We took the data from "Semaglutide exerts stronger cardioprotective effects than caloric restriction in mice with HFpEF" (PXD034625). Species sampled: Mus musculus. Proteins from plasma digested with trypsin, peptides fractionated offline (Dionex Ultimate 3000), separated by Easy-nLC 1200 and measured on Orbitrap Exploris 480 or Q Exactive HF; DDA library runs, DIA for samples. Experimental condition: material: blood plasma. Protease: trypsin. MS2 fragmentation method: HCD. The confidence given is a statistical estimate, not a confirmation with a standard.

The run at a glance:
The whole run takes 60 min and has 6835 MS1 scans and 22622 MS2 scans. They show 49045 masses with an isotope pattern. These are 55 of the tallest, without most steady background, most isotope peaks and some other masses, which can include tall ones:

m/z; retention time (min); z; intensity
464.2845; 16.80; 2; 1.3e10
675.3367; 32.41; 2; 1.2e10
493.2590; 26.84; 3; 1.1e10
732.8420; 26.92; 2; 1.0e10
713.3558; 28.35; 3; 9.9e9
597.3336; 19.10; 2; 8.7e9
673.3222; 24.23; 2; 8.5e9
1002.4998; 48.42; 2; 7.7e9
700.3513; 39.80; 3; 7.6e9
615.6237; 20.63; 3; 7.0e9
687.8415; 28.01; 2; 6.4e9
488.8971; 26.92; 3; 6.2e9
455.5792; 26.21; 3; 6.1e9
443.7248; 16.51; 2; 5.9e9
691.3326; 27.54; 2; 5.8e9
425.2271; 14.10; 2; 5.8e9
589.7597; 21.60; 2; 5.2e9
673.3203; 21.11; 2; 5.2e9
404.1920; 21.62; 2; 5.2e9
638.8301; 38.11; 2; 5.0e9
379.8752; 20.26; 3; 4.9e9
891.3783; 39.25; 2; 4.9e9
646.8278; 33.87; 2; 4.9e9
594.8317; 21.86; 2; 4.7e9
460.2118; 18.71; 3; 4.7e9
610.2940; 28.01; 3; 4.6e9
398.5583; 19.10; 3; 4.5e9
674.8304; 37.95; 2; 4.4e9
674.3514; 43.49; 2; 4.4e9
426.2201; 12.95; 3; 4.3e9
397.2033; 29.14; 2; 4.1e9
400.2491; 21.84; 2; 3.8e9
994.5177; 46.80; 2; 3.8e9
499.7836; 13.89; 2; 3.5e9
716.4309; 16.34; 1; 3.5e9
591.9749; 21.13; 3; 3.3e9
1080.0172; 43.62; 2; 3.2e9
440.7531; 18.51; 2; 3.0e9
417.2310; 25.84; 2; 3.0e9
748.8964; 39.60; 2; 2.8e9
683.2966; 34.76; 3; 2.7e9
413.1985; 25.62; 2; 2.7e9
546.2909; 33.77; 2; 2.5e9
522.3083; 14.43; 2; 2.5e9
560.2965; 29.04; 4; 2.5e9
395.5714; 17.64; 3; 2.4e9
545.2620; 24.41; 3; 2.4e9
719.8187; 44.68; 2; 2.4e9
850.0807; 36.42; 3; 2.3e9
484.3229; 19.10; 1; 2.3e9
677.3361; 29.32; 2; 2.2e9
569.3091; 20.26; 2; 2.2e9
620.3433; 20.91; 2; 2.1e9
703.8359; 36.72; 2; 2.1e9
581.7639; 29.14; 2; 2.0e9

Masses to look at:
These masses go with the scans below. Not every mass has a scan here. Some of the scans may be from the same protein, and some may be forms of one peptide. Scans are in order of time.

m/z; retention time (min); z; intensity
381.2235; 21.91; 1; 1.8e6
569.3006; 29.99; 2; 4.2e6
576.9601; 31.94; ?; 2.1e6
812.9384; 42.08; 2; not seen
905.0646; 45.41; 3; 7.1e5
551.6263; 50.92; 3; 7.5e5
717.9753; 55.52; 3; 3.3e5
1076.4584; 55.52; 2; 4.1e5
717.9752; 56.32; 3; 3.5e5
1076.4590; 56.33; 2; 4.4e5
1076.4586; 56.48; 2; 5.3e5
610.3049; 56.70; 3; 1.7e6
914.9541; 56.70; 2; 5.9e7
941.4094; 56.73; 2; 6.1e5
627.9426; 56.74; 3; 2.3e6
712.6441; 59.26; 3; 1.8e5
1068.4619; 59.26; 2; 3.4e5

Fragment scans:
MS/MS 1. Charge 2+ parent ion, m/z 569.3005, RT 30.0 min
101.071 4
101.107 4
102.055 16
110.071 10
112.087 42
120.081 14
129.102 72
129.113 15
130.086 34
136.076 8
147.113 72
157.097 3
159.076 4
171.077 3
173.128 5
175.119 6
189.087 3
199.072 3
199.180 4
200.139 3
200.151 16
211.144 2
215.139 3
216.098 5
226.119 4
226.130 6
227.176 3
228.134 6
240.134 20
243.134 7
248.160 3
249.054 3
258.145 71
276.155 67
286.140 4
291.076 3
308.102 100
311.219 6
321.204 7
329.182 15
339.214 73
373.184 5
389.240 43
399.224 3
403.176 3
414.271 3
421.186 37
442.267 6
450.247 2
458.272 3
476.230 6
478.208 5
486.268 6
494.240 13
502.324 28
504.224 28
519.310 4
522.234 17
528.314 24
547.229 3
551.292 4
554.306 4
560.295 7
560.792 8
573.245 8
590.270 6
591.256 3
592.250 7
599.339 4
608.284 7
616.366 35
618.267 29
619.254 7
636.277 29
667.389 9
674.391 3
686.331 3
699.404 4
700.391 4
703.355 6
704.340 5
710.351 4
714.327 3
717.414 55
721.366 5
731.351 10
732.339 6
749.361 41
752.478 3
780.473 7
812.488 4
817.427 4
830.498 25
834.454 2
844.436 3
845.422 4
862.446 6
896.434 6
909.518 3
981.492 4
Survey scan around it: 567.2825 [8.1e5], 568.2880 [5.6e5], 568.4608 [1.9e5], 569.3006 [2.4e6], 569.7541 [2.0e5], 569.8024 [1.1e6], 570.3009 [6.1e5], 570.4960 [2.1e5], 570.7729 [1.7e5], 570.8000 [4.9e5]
Matched peaks: 147.113 is y1 | 276.155 is y2 | 389.240 is y3 | 502.324 is y4 | 616.366 is y5 | 717.414 is y6 | 830.498 is y7 | 981.492 is y8 | 308.102 is b2 | 421.186 is b3 | 522.234 is b4 | 636.277 is b5 | 749.361 is b6 | 862.446 is b7 | 129.102 is y1-H2O | 130.086 is y1-NH3 | 258.145 is y2-H2O | 599.339 is y5-NH3 | 699.404 is y6-H2O | 700.391 is y6-NH3 | 812.488 is y7-H2O | 291.076 is b2-NH3 | 403.176 is b3-H2O | 504.224 is b4-H2O | 618.267 is b5-H2O | 619.254 is b5-NH3 | 731.351 is b6-H2O | 732.339 is b6-NH3 | 844.436 is b7-H2O | 845.422 is b7-NH3 | 129.113 is a1 | 494.240 is a4 | 608.284 is a5 | 721.366 is a6 | 834.454 is a7 | 560.295 is precursor-H2O²⁺ | 560.792 is precursor-NH3²⁺ | 199.180 is internal LI-CO | 200.139 is internal NL-CO | 215.139 is internal LT | 216.098 is internal TN | 227.176 is internal LI | 228.134 is internal NL | 243.134 is internal IE | 329.182 is internal LTN | 442.267 is internal LTNL | 101.107 is imm K | 102.055 is imm E | 112.087 is imm R-NH3
Candidate peptides:
1) RC[Trioxidation]LTNLIEK - 90%
Protein: Complement factor B (Cfb, P04186)

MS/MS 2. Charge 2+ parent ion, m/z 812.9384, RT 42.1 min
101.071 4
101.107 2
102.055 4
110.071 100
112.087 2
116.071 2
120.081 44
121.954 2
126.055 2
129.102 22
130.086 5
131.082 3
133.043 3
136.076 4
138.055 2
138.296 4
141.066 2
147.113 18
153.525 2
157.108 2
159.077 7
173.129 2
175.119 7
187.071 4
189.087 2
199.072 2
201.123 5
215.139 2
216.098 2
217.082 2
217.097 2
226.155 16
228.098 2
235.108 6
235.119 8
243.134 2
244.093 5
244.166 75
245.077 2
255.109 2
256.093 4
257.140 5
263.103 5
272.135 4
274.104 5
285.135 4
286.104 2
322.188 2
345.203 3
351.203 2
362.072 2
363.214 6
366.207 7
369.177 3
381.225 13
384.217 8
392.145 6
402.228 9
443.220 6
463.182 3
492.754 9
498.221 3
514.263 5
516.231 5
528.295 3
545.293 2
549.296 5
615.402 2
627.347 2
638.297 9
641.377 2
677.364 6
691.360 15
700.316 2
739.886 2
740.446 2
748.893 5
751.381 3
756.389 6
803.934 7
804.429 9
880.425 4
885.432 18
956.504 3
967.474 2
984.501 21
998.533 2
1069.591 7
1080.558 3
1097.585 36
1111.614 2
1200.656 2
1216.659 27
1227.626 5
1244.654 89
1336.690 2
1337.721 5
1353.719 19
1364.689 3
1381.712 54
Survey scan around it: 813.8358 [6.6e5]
Matched peaks: 147.113 is y1 | 244.166 is y2 | 381.225 is y3 | 528.295 is y4 | 641.377 is y5 | 740.446 is y6 | 998.533 is y8 | 1111.614 is y9 | 272.135 is b2 | 514.263 is b4 | 627.347 is b5 | 756.389 is b6 | 885.432 is b7 | 443.220 is b7²⁺ | 984.501 is b8 | 492.754 is b8²⁺ | 1097.585 is b9 | 549.296 is b9²⁺ | 1244.654 is b10 | 1381.712 is b11 | 691.360 is b11²⁺ | 739.886 is b12²⁺ | 129.102 is y1-H2O | 130.086 is y1-NH3 | 226.155 is y2-H2O | 363.214 is y3-H2O | 255.109 is b2-NH3 | 967.474 is b8-NH3 | 1080.558 is b9-NH3 | 1227.626 is b10-NH3 | 1364.689 is b11-NH3 | 956.504 is a8 | 1069.591 is a9 | 1216.659 is a10 | 1353.719 is a11 | 803.934 is precursor-H2O²⁺ | 804.429 is precursor-NH3²⁺ | 215.139 is internal LE-CO | 235.119 is internal HP | 243.134 is internal LE | 257.140 is internal FH-CO | 285.135 is internal FH | 101.107 is imm K | 102.055 is imm E | 110.071 is imm H | 112.087 is imm R-NH3 | 120.081 is imm F
Candidate peptides:
1) RDLEIEEVLFHPK - 99%
Protein: Complement factor B (Cfb, P04186)

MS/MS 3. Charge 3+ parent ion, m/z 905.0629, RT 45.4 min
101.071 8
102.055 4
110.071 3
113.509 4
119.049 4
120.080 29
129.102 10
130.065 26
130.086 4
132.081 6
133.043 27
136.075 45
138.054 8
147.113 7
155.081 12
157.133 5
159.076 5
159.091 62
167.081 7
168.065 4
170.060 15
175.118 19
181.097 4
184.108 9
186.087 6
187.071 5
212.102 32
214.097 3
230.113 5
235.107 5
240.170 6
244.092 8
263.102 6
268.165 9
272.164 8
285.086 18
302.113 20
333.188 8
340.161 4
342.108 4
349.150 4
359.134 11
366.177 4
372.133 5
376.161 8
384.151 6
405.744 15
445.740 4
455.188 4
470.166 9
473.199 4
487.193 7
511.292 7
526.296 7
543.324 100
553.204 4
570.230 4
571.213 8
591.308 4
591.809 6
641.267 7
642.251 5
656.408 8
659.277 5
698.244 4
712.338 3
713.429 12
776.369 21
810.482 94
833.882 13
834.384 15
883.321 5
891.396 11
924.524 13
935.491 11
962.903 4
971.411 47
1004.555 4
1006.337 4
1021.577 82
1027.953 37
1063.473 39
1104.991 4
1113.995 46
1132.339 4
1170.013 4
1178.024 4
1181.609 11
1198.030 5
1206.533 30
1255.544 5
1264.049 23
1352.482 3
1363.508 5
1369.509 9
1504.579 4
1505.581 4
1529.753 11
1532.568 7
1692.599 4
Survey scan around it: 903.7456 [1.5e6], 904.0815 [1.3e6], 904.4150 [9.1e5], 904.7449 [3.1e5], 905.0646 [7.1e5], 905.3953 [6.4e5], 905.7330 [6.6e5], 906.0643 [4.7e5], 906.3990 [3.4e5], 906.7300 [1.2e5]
Matched peaks: 175.118 is y1 | 333.188 is y3 | 543.324 is y5 | 272.164 is y5²⁺ | 656.408 is y6 | 713.429 is y7 | 810.482 is y8 | 405.744 is y8²⁺ | 924.524 is y9 | 1021.577 is y10 | 511.292 is y10²⁺ | 1181.609 is y11 | 591.308 is y11²⁺ | 1529.753 is y15 | 833.882 is y16²⁺ | 891.396 is y17²⁺ | 971.411 is y18²⁺ | 1027.953 is y19²⁺ | 1063.473 is y20²⁺ | 1113.995 is y21²⁺ | 1178.024 is y22²⁺ | 1206.533 is y23²⁺ | 1264.049 is y24²⁺ | 302.113 is b2 | 359.134 is b3 | 487.193 is b4 | 659.277 is b6 | 1369.509 is b13 | 1532.568 is b14 | 1692.599 is b15 | 526.296 is y5-NH3 | 1004.555 is y10-NH3 | 962.903 is y18-NH3²⁺ | 1104.991 is y21-H2O²⁺ | 1198.030 is y23-NH3²⁺ | 1255.544 is y24-NH3²⁺ | 470.166 is b4-NH3 | 570.230 is b5-H2O | 571.213 is b5-NH3 | 641.267 is b6-H2O | 642.251 is b6-NH3 | 1352.482 is b13-NH3 | 1504.579 is a14 | 155.081 is internal PG | 159.076 is internal GT | 184.108 is internal PN-CO | 186.087 is internal GQ | 212.102 is internal PN | 230.113 is internal QT | 268.165 is internal PGI | 349.150 is internal GAGY | 366.177 is internal PNPG | 372.133 is internal C[Carbamidomethyl]PN | 101.071 is imm Q | 133.043 is imm C(cam) | 136.075 is imm Y | 159.091 is imm W | 834.384 is y16²⁺ iso1 | 1505.581 is a14 iso1
Candidate peptides:
1) WDGQTAIC[Carbamidomethyl]DDGAGYC[Carbamidomethyl]PNPGIPIGTR + a sodium ion in place of a proton (+21.982 Da) (site open) - 90%
Protein: Complement factor B (Cfb, P04186)

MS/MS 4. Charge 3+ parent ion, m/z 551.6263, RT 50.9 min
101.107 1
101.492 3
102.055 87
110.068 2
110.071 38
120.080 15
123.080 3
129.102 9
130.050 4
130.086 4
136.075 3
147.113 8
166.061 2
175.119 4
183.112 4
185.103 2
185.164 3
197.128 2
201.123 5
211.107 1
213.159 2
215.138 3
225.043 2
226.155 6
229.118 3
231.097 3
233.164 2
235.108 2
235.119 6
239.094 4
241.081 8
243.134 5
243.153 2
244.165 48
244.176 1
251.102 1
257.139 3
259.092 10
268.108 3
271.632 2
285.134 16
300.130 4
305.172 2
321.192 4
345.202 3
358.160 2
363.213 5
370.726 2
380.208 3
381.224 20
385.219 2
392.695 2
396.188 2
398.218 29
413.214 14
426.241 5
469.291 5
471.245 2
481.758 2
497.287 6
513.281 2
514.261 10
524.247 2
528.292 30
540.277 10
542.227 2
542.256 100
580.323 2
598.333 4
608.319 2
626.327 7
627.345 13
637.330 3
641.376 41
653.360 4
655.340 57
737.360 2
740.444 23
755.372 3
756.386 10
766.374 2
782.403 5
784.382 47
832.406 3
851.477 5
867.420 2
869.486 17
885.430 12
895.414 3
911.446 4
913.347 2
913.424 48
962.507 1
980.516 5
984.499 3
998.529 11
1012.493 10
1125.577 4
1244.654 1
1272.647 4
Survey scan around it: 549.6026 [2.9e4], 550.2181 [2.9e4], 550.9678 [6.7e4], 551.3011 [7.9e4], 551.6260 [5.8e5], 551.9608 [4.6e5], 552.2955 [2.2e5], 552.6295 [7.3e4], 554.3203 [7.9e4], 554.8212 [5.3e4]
Against scan 2, the neutral mass is about 27.99 Da heavier. Shared peaks include scan 2's y1, y2, y3, y4, y5, y6 and y8. Shifted by that mass: that scan's b2 to 300.130, b4 to 542.256, b5 to 655.340, b6 to 784.382, b7 to 913.424.
Matched peaks: 147.113 is y1 | 244.165 is y2 | 381.224 is y3 | 528.292 is y4 | 641.376 is y5 | 321.192 is y5²⁺ | 740.444 is y6 | 370.726 is y6²⁺ | 869.486 is y7 | 998.529 is y8 | 185.103 is b1 | 300.130 is b2 | 413.214 is b3 | 542.256 is b4 | 271.632 is b4²⁺ | 655.340 is b5 | 784.382 is b6 | 392.695 is b6²⁺ | 913.424 is b7 | 1012.493 is b8 | 1125.577 is b9 | 1272.647 is b10 | 129.102 is y1-H2O | 130.086 is y1-NH3 | 226.155 is y2-H2O | 363.213 is y3-H2O | 851.477 is y7-H2O | 426.241 is y7-H2O²⁺ | 980.516 is y8-H2O | 396.188 is b3-NH3 | 524.247 is b4-H2O | 637.330 is b5-H2O | 766.374 is b6-H2O | 895.414 is b7-H2O | 385.219 is a3 | 514.261 is a4 | 627.345 is a5 | 756.386 is a6 | 885.430 is a7 | 984.499 is a8 | 1244.654 is a10 | 185.164 is internal VL-CO | 201.123 is internal DL-CO | 213.159 is internal VL | 215.138 is internal LE-CO | 229.118 is internal DL | 231.097 is internal EE-CO | 235.119 is internal HP | 241.081 is internal EE-H2O | 243.134 is internal LE | 257.139 is internal FH-CO | 259.092 is internal EE | 285.134 is internal FH | 358.160 is internal DLE | 398.218 is internal LFH | 471.245 is internal DLEI | 497.287 is internal VLFH | 101.107 is imm K | 102.055 is imm E | 110.071 is imm H | 120.080 is imm F
Candidate peptides:
1) [Formyl]-RDLEIEEVLFHPK - 85%
Protein: Complement factor B (Cfb, P04186)

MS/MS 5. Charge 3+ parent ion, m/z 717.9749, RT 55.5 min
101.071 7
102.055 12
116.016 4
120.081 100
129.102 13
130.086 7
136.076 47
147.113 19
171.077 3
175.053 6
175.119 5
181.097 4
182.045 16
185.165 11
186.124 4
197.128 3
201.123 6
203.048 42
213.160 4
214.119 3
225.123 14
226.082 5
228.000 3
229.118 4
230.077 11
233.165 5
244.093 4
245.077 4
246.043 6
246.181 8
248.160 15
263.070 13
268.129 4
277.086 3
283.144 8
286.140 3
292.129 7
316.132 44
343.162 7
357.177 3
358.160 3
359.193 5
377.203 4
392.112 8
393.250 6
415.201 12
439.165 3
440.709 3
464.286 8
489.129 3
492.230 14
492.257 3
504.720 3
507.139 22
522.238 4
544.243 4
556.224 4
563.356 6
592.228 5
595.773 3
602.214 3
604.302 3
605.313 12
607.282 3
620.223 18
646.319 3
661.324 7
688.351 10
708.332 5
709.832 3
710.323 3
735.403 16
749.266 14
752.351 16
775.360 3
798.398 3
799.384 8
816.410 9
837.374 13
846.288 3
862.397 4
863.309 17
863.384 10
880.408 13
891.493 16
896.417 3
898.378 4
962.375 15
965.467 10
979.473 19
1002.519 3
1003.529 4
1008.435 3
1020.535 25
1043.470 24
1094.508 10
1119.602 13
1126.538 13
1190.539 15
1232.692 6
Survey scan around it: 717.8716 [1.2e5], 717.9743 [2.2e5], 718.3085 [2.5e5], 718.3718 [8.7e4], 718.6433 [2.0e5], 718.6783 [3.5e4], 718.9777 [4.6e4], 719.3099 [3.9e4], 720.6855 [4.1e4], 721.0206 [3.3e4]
Matched peaks: 147.113 is y1 | 248.160 is y2 | 377.203 is y3 | 492.230 is y4 | 605.313 is y5 | 752.351 is y6 | 880.408 is y7 | 440.709 is y7²⁺ | 1043.470 is y8 | 522.238 is y8²⁺ | 1190.539 is y9 | 595.773 is y9²⁺ | 263.070 is b2 | 392.112 is b3 | 507.139 is b4 | 620.223 is b5 | 749.266 is b6 | 863.309 is b7 | 962.375 is b8 | 129.102 is y1-H2O | 130.086 is y1-NH3 | 359.193 is y3-H2O | 688.351 is y6-CH4SO | 816.410 is y7-CH4SO | 862.397 is y7-H2O | 863.384 is y7-NH3 | 979.473 is y8-CH4SO | 1126.538 is y9-CH4SO | 489.129 is b4-H2O | 556.224 is b5-CH4SO | 602.214 is b5-H2O | 846.288 is b7-NH3 | 898.378 is b8-CH4SO | 592.228 is a5 | 186.124 is internal NV-CO | 201.123 is internal DL-CO | 214.119 is internal NV | 226.082 is internal EN-H2O | 229.118 is internal DL | 244.093 is internal EN | 245.077 is internal ED | 277.086 is internal M[Oxidation]E | 292.129 is internal YQ | 343.162 is internal ENV | 357.177 is internal LEN | 358.160 is internal EDL | 439.165 is internal YQM[Oxidation] | 101.071 is imm Q | 102.055 is imm E | 120.081 is imm F | 136.076 is imm Y
Candidate peptides:
1) DM[Oxidation]EDLENVFYQM[Oxidation]IDETK - 99%
Protein: Complement factor B (Cfb, P04186)

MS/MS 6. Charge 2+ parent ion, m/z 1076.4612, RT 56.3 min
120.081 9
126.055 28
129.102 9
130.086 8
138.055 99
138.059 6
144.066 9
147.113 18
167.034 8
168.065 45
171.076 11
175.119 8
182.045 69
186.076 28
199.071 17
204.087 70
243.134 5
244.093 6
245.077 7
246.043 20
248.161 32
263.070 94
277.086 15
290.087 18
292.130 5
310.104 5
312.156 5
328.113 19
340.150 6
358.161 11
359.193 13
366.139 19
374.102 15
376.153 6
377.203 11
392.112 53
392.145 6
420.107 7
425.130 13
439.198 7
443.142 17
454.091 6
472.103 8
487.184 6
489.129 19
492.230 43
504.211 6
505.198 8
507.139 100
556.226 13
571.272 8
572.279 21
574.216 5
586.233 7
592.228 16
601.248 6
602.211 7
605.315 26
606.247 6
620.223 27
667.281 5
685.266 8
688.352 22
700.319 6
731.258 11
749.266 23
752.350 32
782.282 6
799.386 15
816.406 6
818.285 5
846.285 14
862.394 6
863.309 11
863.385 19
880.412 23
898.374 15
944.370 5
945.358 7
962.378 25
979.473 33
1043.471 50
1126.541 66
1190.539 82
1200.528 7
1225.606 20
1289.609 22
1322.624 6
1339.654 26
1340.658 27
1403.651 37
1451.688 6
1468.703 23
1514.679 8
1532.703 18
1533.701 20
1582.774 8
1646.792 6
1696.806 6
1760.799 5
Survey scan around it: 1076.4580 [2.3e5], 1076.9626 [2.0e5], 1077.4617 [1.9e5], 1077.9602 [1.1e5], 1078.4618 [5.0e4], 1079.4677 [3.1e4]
Same neutral mass as scan 5, at another charge. The peaks in common include that scan's y2, y3, y4, y5, y6, y7, y8 and y9.
Matched peaks: 147.113 is y1 | 248.161 is y2 | 377.203 is y3 | 492.230 is y4 | 605.315 is y5 | 752.350 is y6 | 880.412 is y7 | 1043.471 is y8 | 1190.539 is y9 | 1289.609 is y10 | 1403.651 is y11 | 1532.703 is y12 | 1760.799 is y14 | 263.070 is b2 | 392.112 is b3 | 507.139 is b4 | 620.223 is b5 | 749.266 is b6 | 863.309 is b7 | 962.378 is b8 | 129.102 is y1-H2O | 130.086 is y1-NH3 | 359.193 is y3-H2O | 688.352 is y6-CH4SO | 816.406 is y7-CH4SO | 862.394 is y7-H2O | 863.385 is y7-NH3 | 979.473 is y8-CH4SO | 1126.541 is y9-CH4SO | 1225.606 is y10-CH4SO | 1339.654 is y11-CH4SO | 1468.703 is y12-CH4SO | 1514.679 is y12-H2O | 1696.806 is y14-CH4SO | 199.071 is b2-CH4SO | 328.113 is b3-CH4SO | 374.102 is b3-H2O | 443.142 is b4-CH4SO | 489.129 is b4-H2O | 556.226 is b5-CH4SO | 602.211 is b5-H2O | 685.266 is b6-CH4SO | 731.258 is b6-H2O | 846.285 is b7-NH3 | 898.374 is b8-CH4SO | 944.370 is b8-H2O | 945.358 is b8-NH3 | 592.228 is a5 | 243.134 is internal LE | 244.093 is internal EN | 245.077 is internal ED | 277.086 is internal M[Oxidation]E | 292.130 is internal YQ | 340.150 is internal EDL-H2O | 358.161 is internal EDL | 376.153 is internal M[Oxidation]ID | 439.198 is internal FYQ | 504.211 is internal QM[Oxidation]ID | 505.198 is internal M[Oxidation]EDL | 586.233 is internal FYQM[Oxidation] | 120.081 is imm F | 1340.658 is y11-CH4SO iso1 | 1533.701 is y12 iso1
Candidate peptides:
1) DM[Oxidation]EDLENVFYQM[Oxidation]IDETK - 99%
Protein: Complement factor B (Cfb, P04186)

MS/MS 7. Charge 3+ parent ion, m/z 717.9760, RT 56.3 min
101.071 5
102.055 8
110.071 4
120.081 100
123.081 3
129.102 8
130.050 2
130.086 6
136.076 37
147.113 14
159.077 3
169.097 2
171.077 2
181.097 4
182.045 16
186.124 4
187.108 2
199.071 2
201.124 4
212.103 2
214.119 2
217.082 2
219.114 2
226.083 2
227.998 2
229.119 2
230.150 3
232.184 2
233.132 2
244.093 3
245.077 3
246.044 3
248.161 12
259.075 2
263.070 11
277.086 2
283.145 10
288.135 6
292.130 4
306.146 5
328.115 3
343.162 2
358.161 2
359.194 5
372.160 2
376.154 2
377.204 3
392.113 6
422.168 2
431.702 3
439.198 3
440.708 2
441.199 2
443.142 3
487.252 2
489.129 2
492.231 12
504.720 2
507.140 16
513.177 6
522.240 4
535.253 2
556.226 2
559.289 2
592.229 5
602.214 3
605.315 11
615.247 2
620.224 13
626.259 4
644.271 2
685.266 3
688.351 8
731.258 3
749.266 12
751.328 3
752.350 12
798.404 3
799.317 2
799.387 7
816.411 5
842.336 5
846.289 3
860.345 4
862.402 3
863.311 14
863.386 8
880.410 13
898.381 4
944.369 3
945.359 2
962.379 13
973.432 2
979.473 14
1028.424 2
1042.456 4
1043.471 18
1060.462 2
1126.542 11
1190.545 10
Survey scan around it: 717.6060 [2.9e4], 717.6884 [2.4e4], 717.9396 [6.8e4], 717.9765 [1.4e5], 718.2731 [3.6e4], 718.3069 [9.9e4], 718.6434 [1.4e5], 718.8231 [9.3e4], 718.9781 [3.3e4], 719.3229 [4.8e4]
Same neutral mass as scan 6, at another charge and at about the same time. The peaks in common include scan 6's y2, y3, y4, y5, y6, y7, y8 and y9.
Matched peaks: 147.113 is y1 | 248.161 is y2 | 377.204 is y3 | 492.231 is y4 | 605.315 is y5 | 752.350 is y6 | 880.410 is y7 | 440.708 is y7²⁺ | 1043.471 is y8 | 522.240 is y8²⁺ | 1190.545 is y9 | 263.070 is b2 | 392.113 is b3 | 507.140 is b4 | 620.224 is b5 | 749.266 is b6 | 863.311 is b7 | 962.379 is b8 | 129.102 is y1-H2O | 130.086 is y1-NH3 | 230.150 is y2-H2O | 359.194 is y3-H2O | 688.351 is y6-CH4SO | 816.411 is y7-CH4SO | 862.402 is y7-H2O | 863.386 is y7-NH3 | 431.702 is y7-H2O²⁺ | 979.473 is y8-CH4SO | 1126.542 is y9-CH4SO | 199.071 is b2-CH4SO | 328.115 is b3-CH4SO | 443.142 is b4-CH4SO | 489.129 is b4-H2O | 556.226 is b5-CH4SO | 602.214 is b5-H2O | 685.266 is b6-CH4SO | 731.258 is b6-H2O | 799.317 is b7-CH4SO | 846.289 is b7-NH3 | 898.381 is b8-CH4SO | 944.369 is b8-H2O | 945.359 is b8-NH3 | 592.229 is a5 | 186.124 is internal NV-CO | 201.124 is internal DL-CO | 214.119 is internal NV | 217.082 is internal ED-CO | 226.083 is internal EN-H2O | 229.119 is internal DL | 244.093 is internal EN | 245.077 is internal ED | 259.075 is internal M[Oxidation]E-H2O | 277.086 is internal M[Oxidation]E | 292.130 is internal YQ | 343.162 is internal ENV | 358.161 is internal EDL | 376.154 is internal M[Oxidation]ID | 439.198 is internal FYQ | 101.071 is imm Q | 102.055 is imm E | 120.081 is imm F | 136.076 is imm Y
Candidate peptides:
1) DM[Oxidation]EDLENVFYQM[Oxidation]IDETK - 99%
Protein: Complement factor B (Cfb, P04186)

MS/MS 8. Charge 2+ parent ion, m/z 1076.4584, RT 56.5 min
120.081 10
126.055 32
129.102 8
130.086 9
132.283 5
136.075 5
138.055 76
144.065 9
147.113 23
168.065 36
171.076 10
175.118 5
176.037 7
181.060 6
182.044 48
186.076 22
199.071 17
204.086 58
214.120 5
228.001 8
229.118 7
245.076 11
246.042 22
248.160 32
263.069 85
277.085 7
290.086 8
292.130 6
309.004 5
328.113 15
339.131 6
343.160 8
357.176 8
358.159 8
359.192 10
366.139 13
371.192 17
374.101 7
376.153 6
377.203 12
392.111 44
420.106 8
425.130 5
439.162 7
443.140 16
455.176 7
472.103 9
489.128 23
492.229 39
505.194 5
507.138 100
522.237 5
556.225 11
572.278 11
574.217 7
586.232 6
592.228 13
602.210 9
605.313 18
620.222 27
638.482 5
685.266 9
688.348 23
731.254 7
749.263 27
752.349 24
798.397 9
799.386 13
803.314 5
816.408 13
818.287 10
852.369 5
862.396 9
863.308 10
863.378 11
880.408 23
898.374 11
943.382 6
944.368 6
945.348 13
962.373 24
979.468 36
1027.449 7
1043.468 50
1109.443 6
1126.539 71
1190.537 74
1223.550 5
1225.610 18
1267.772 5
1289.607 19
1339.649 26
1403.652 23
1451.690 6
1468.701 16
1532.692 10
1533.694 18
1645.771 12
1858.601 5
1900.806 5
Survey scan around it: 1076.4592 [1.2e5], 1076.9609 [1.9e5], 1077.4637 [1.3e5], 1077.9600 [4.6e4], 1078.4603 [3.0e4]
Same neutral mass as scan 5, at another charge. Recurring here: that scan's y3, y4, y5, y6, y7, y8, y8²⁺ and y9.
Matched peaks: 147.113 is y1 | 248.160 is y2 | 377.203 is y3 | 492.229 is y4 | 605.313 is y5 | 752.349 is y6 | 880.408 is y7 | 1043.468 is y8 | 522.237 is y8²⁺ | 1190.537 is y9 | 1289.607 is y10 | 1403.652 is y11 | 1532.692 is y12 | 1645.771 is y13 | 263.069 is b2 | 392.111 is b3 | 507.138 is b4 | 620.222 is b5 | 749.263 is b6 | 863.308 is b7 | 962.373 is b8 | 1109.443 is b9 | 129.102 is y1-H2O | 130.086 is y1-NH3 | 359.192 is y3-H2O | 688.348 is y6-CH4SO | 816.408 is y7-CH4SO | 862.396 is y7-H2O | 863.378 is y7-NH3 | 979.468 is y8-CH4SO | 1126.539 is y9-CH4SO | 1225.610 is y10-CH4SO | 1339.649 is y11-CH4SO | 1468.701 is y12-CH4SO | 199.071 is b2-CH4SO | 328.113 is b3-CH4SO | 374.101 is b3-H2O | 443.140 is b4-CH4SO | 489.128 is b4-H2O | 556.225 is b5-CH4SO | 602.210 is b5-H2O | 685.266 is b6-CH4SO | 731.254 is b6-H2O | 898.374 is b8-CH4SO | 944.368 is b8-H2O | 945.348 is b8-NH3 | 592.228 is a5 | 214.120 is internal NV | 229.118 is internal DL | 245.076 is internal ED | 277.085 is internal M[Oxidation]E | 292.130 is internal YQ | 343.160 is internal ENV | 357.176 is internal LEN | 358.159 is internal EDL | 376.153 is internal M[Oxidation]ID | 439.162 is internal YQM[Oxidation] | 505.194 is internal M[Oxidation]EDL | 586.232 is internal FYQM[Oxidation] | 120.081 is imm F | 136.075 is imm Y
Candidate peptides:
1) DM[Oxidation]EDLENVFYQM[Oxidation]IDETK - 99%
Protein: Complement factor B (Cfb, P04186)

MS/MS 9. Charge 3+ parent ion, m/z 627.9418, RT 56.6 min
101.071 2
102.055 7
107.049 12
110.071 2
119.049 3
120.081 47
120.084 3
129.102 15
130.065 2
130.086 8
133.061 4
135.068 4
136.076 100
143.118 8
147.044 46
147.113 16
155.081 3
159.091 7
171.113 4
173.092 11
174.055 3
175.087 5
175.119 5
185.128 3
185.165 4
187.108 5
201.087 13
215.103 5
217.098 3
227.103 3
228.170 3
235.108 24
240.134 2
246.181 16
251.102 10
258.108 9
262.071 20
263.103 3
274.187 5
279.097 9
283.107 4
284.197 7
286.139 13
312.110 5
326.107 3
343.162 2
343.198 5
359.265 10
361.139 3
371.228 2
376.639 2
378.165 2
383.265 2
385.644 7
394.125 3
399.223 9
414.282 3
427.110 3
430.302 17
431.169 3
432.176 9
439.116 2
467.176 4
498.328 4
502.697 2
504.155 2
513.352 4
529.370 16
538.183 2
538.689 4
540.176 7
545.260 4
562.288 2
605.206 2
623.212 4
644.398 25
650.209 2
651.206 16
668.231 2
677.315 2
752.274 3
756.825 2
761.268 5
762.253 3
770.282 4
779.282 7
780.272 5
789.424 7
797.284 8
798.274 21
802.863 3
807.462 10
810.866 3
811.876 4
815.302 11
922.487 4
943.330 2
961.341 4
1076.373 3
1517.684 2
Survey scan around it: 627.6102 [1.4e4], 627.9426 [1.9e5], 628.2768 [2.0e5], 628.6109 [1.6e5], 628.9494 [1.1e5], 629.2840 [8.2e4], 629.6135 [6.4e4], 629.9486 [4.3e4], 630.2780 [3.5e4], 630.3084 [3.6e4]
Matched peaks: 147.113 is y1 | 246.181 is y2 | 359.265 is y3 | 430.302 is y4 | 529.370 is y5 | 644.398 is y6 | 807.462 is y7 | 922.487 is y8 | 201.087 is b2 | 258.108 is b3 | 129.102 is y1-H2O | 130.086 is y1-NH3 | 228.170 is y2-H2O | 173.092 is a2 | 284.197 is internal VAL | 286.139 is internal DVA | 378.165 is internal YDV | 383.265 is internal VALV | 394.125 is internal DYD | 399.223 is internal DVAL | 102.055 is imm E | 120.081 is imm F | 136.076 is imm Y
Candidate peptides:
1) AEGIPEFYDYDVALVK with an iron(III) ion in place of three protons (+52.911 Da) (unlocalised) - 90%
Protein: Complement factor B (Cfb, P04186)

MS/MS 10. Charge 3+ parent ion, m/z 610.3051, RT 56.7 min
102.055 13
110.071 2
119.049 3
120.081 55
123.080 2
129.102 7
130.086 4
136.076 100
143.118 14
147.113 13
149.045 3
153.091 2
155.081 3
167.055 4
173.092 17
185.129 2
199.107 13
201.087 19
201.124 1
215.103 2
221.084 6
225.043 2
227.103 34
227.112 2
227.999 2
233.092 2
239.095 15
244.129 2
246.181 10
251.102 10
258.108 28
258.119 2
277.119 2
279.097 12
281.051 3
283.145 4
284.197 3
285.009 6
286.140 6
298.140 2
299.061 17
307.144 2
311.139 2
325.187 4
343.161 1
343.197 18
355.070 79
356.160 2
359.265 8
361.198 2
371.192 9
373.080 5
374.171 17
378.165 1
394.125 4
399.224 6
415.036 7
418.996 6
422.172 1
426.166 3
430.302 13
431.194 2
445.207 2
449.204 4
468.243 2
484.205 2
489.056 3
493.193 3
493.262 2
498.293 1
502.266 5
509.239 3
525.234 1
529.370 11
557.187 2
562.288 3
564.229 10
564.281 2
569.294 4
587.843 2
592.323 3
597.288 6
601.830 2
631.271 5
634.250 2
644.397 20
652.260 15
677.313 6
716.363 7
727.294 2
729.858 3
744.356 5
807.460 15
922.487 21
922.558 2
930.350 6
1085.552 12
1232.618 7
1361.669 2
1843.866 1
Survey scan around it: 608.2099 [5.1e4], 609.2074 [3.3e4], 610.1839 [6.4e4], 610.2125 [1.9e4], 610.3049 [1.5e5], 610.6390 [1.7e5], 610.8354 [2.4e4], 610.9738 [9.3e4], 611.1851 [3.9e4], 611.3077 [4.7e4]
Against scan 9, the neutral mass is about 52.91 Da lighter. The peaks in common include scan 9's y1, y2, y3, y4, y5, y6, y7 and y8.
Matched peaks: 147.113 is y1 | 246.181 is y2 | 359.265 is y3 | 430.302 is y4 | 529.370 is y5 | 644.397 is y6 | 807.460 is y7 | 922.487 is y8 | 1085.552 is y9 | 1232.618 is y10 | 1361.669 is y11 | 729.858 is y12²⁺ | 201.087 is b2 | 258.108 is b3 | 371.192 is b4 | 468.243 is b5 | 597.288 is b6 | 744.356 is b7 | 129.102 is y1-H2O | 130.086 is y1-NH3 | 173.092 is a2 | 343.197 is a4 | 569.294 is a6 | 716.363 is a7 | 185.129 is internal AL | 199.107 is internal PE-CO | 215.103 is internal DV | 227.103 is internal PE | 251.102 is internal YD-CO | 277.119 is internal EF | 279.097 is internal YD | 283.145 is internal FY-CO | 284.197 is internal VAL | 286.140 is internal DVA | 311.139 is internal FY | 356.160 is internal PEF-H2O | 374.171 is internal PEF | 378.165 is internal YDV | 394.125 is internal DYD | 399.224 is internal DVAL | 426.166 is internal FYD | 449.204 is internal YDVA | 493.193 is internal DYDV | 557.187 is internal YDYD | 652.260 is internal PEFYD | 102.055 is imm E | 120.081 is imm F | 136.076 is imm Y
Candidate peptides:
1) AEGIPEFYDYDVALVK - 99%
Protein: Complement factor B (Cfb, P04186)

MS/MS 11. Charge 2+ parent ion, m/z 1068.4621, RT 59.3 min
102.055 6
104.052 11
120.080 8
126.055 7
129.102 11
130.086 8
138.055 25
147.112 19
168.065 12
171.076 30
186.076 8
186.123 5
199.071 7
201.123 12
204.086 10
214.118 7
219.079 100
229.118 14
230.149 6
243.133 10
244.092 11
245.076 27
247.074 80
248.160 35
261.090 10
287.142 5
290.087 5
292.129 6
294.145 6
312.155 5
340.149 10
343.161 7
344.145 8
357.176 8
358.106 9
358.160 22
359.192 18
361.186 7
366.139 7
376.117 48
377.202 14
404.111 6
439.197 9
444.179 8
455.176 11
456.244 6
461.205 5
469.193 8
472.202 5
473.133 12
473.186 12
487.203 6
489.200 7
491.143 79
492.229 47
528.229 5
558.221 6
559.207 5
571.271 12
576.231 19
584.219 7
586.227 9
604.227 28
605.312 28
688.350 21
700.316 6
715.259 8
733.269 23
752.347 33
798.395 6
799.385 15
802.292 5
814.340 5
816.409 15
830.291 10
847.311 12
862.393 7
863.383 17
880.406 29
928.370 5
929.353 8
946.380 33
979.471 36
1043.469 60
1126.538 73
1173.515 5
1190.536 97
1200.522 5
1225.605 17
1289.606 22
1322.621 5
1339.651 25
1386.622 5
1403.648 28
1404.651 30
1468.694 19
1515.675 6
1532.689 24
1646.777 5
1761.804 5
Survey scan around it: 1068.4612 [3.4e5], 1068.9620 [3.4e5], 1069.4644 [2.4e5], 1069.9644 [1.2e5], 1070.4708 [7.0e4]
Compared with scan 8, the neutral mass is about 15.99 Da lighter. The peaks in common include that scan's y5, y6, y7, y8, y9, y10, y11 and y12. Moved by the same mass: that scan's b2 to 247.074, b3 to 376.117, b4 to 491.143, b5 to 604.227, b6 to 733.269.
Matched peaks: 147.112 is y1 | 248.160 is y2 | 377.202 is y3 | 492.229 is y4 | 605.312 is y5 | 752.347 is y6 | 880.406 is y7 | 1043.469 is y8 | 1190.536 is y9 | 1289.606 is y10 | 1403.648 is y11 | 1532.689 is y12 | 247.074 is b2 | 376.117 is b3 | 491.143 is b4 | 604.227 is b5 | 733.269 is b6 | 847.311 is b7 | 946.380 is b8 | 129.102 is y1-H2O | 130.086 is y1-NH3 | 230.149 is y2-H2O | 359.192 is y3-H2O | 688.350 is y6-CH4SO | 816.409 is y7-CH4SO | 862.393 is y7-H2O | 863.383 is y7-NH3 | 979.471 is y8-CH4SO | 1126.538 is y9-CH4SO | 1173.515 is y9-NH3 | 1225.605 is y10-CH4SO | 1339.651 is y11-CH4SO | 1386.622 is y11-NH3 | 1468.694 is y12-CH4SO | 1515.675 is y12-NH3 | 358.106 is b3-H2O | 473.133 is b4-H2O | 715.259 is b6-H2O | 830.291 is b7-NH3 | 928.370 is b8-H2O | 929.353 is b8-NH3 | 219.079 is a2 | 576.231 is a5 | 186.123 is internal NV-CO | 201.123 is internal DL-CO | 214.118 is internal NV | 229.118 is internal DL | 243.133 is internal LE | 244.092 is internal EN | 245.076 is internal ED | 261.090 is internal ME | 292.129 is internal YQ | 340.149 is internal EDL-H2O | 343.161 is internal ENV | 357.176 is internal LEN | 358.160 is internal EDL | 361.186 is internal NVF | 439.197 is internal FYQ | 456.244 is internal LENV | 472.202 is internal DLEN | 487.203 is internal EDLE | 489.200 is internal MEDL | 586.227 is internal FYQM[Oxidation] | 102.055 is imm E | 104.052 is imm M | 120.080 is imm F | 1404.651 is y11 iso1
Candidate peptides:
1) DMEDLENVFYQM[Oxidation]IDETK - 99%
Protein: Complement factor B (Cfb, P04186)

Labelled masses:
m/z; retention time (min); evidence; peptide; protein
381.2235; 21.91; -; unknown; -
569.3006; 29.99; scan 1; RC[Trioxidation]LTNLIEK; Cfb
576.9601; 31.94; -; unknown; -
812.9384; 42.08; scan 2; RDLEIEEVLFHPK; Cfb
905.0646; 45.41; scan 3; WDGQTAIC[Carbamidomethyl]DDGAGYC[Carbamidomethyl]PNPGIPIGTR, carrying a sodium ion in place of a proton (+21.982 Da) at an undetermined site; Cfb
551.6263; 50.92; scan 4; [Formyl]-RDLEIEEVLFHPK; Cfb
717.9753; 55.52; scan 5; DM[Oxidation]EDLENVFYQM[Oxidation]IDETK; Cfb
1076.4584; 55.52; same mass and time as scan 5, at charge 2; DM[Oxidation]EDLENVFYQM[Oxidation]IDETK; Cfb
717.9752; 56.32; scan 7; DM[Oxidation]EDLENVFYQM[Oxidation]IDETK; Cfb
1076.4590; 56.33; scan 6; DM[Oxidation]EDLENVFYQM[Oxidation]IDETK; Cfb
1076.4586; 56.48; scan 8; DM[Oxidation]EDLENVFYQM[Oxidation]IDETK; Cfb
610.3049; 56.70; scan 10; AEGIPEFYDYDVALVK; Cfb
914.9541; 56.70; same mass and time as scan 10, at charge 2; AEGIPEFYDYDVALVK; Cfb
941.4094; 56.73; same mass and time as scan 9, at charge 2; AEGIPEFYDYDVALVK with an iron(III) ion in place of three protons (+52.911 Da) (unlocalised); Cfb
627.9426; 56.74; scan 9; AEGIPEFYDYDVALVK, carrying an iron(III) ion in place of three protons (+52.911 Da) at an undetermined site; Cfb
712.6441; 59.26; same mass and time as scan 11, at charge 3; DMEDLENVFYQM[Oxidation]IDETK; Cfb
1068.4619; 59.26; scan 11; DMEDLENVFYQM[Oxidation]IDETK; Cfb

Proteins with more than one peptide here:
- Scans 1, 2, 3, 4, 5, 6, 7, 8, 9, 10 and 11: 5 peptides of Complement factor B (Cfb, P04186). These scans cover residues 148-172, 288-296, 454-470, 543-555 and 563-578 of its 761 residues.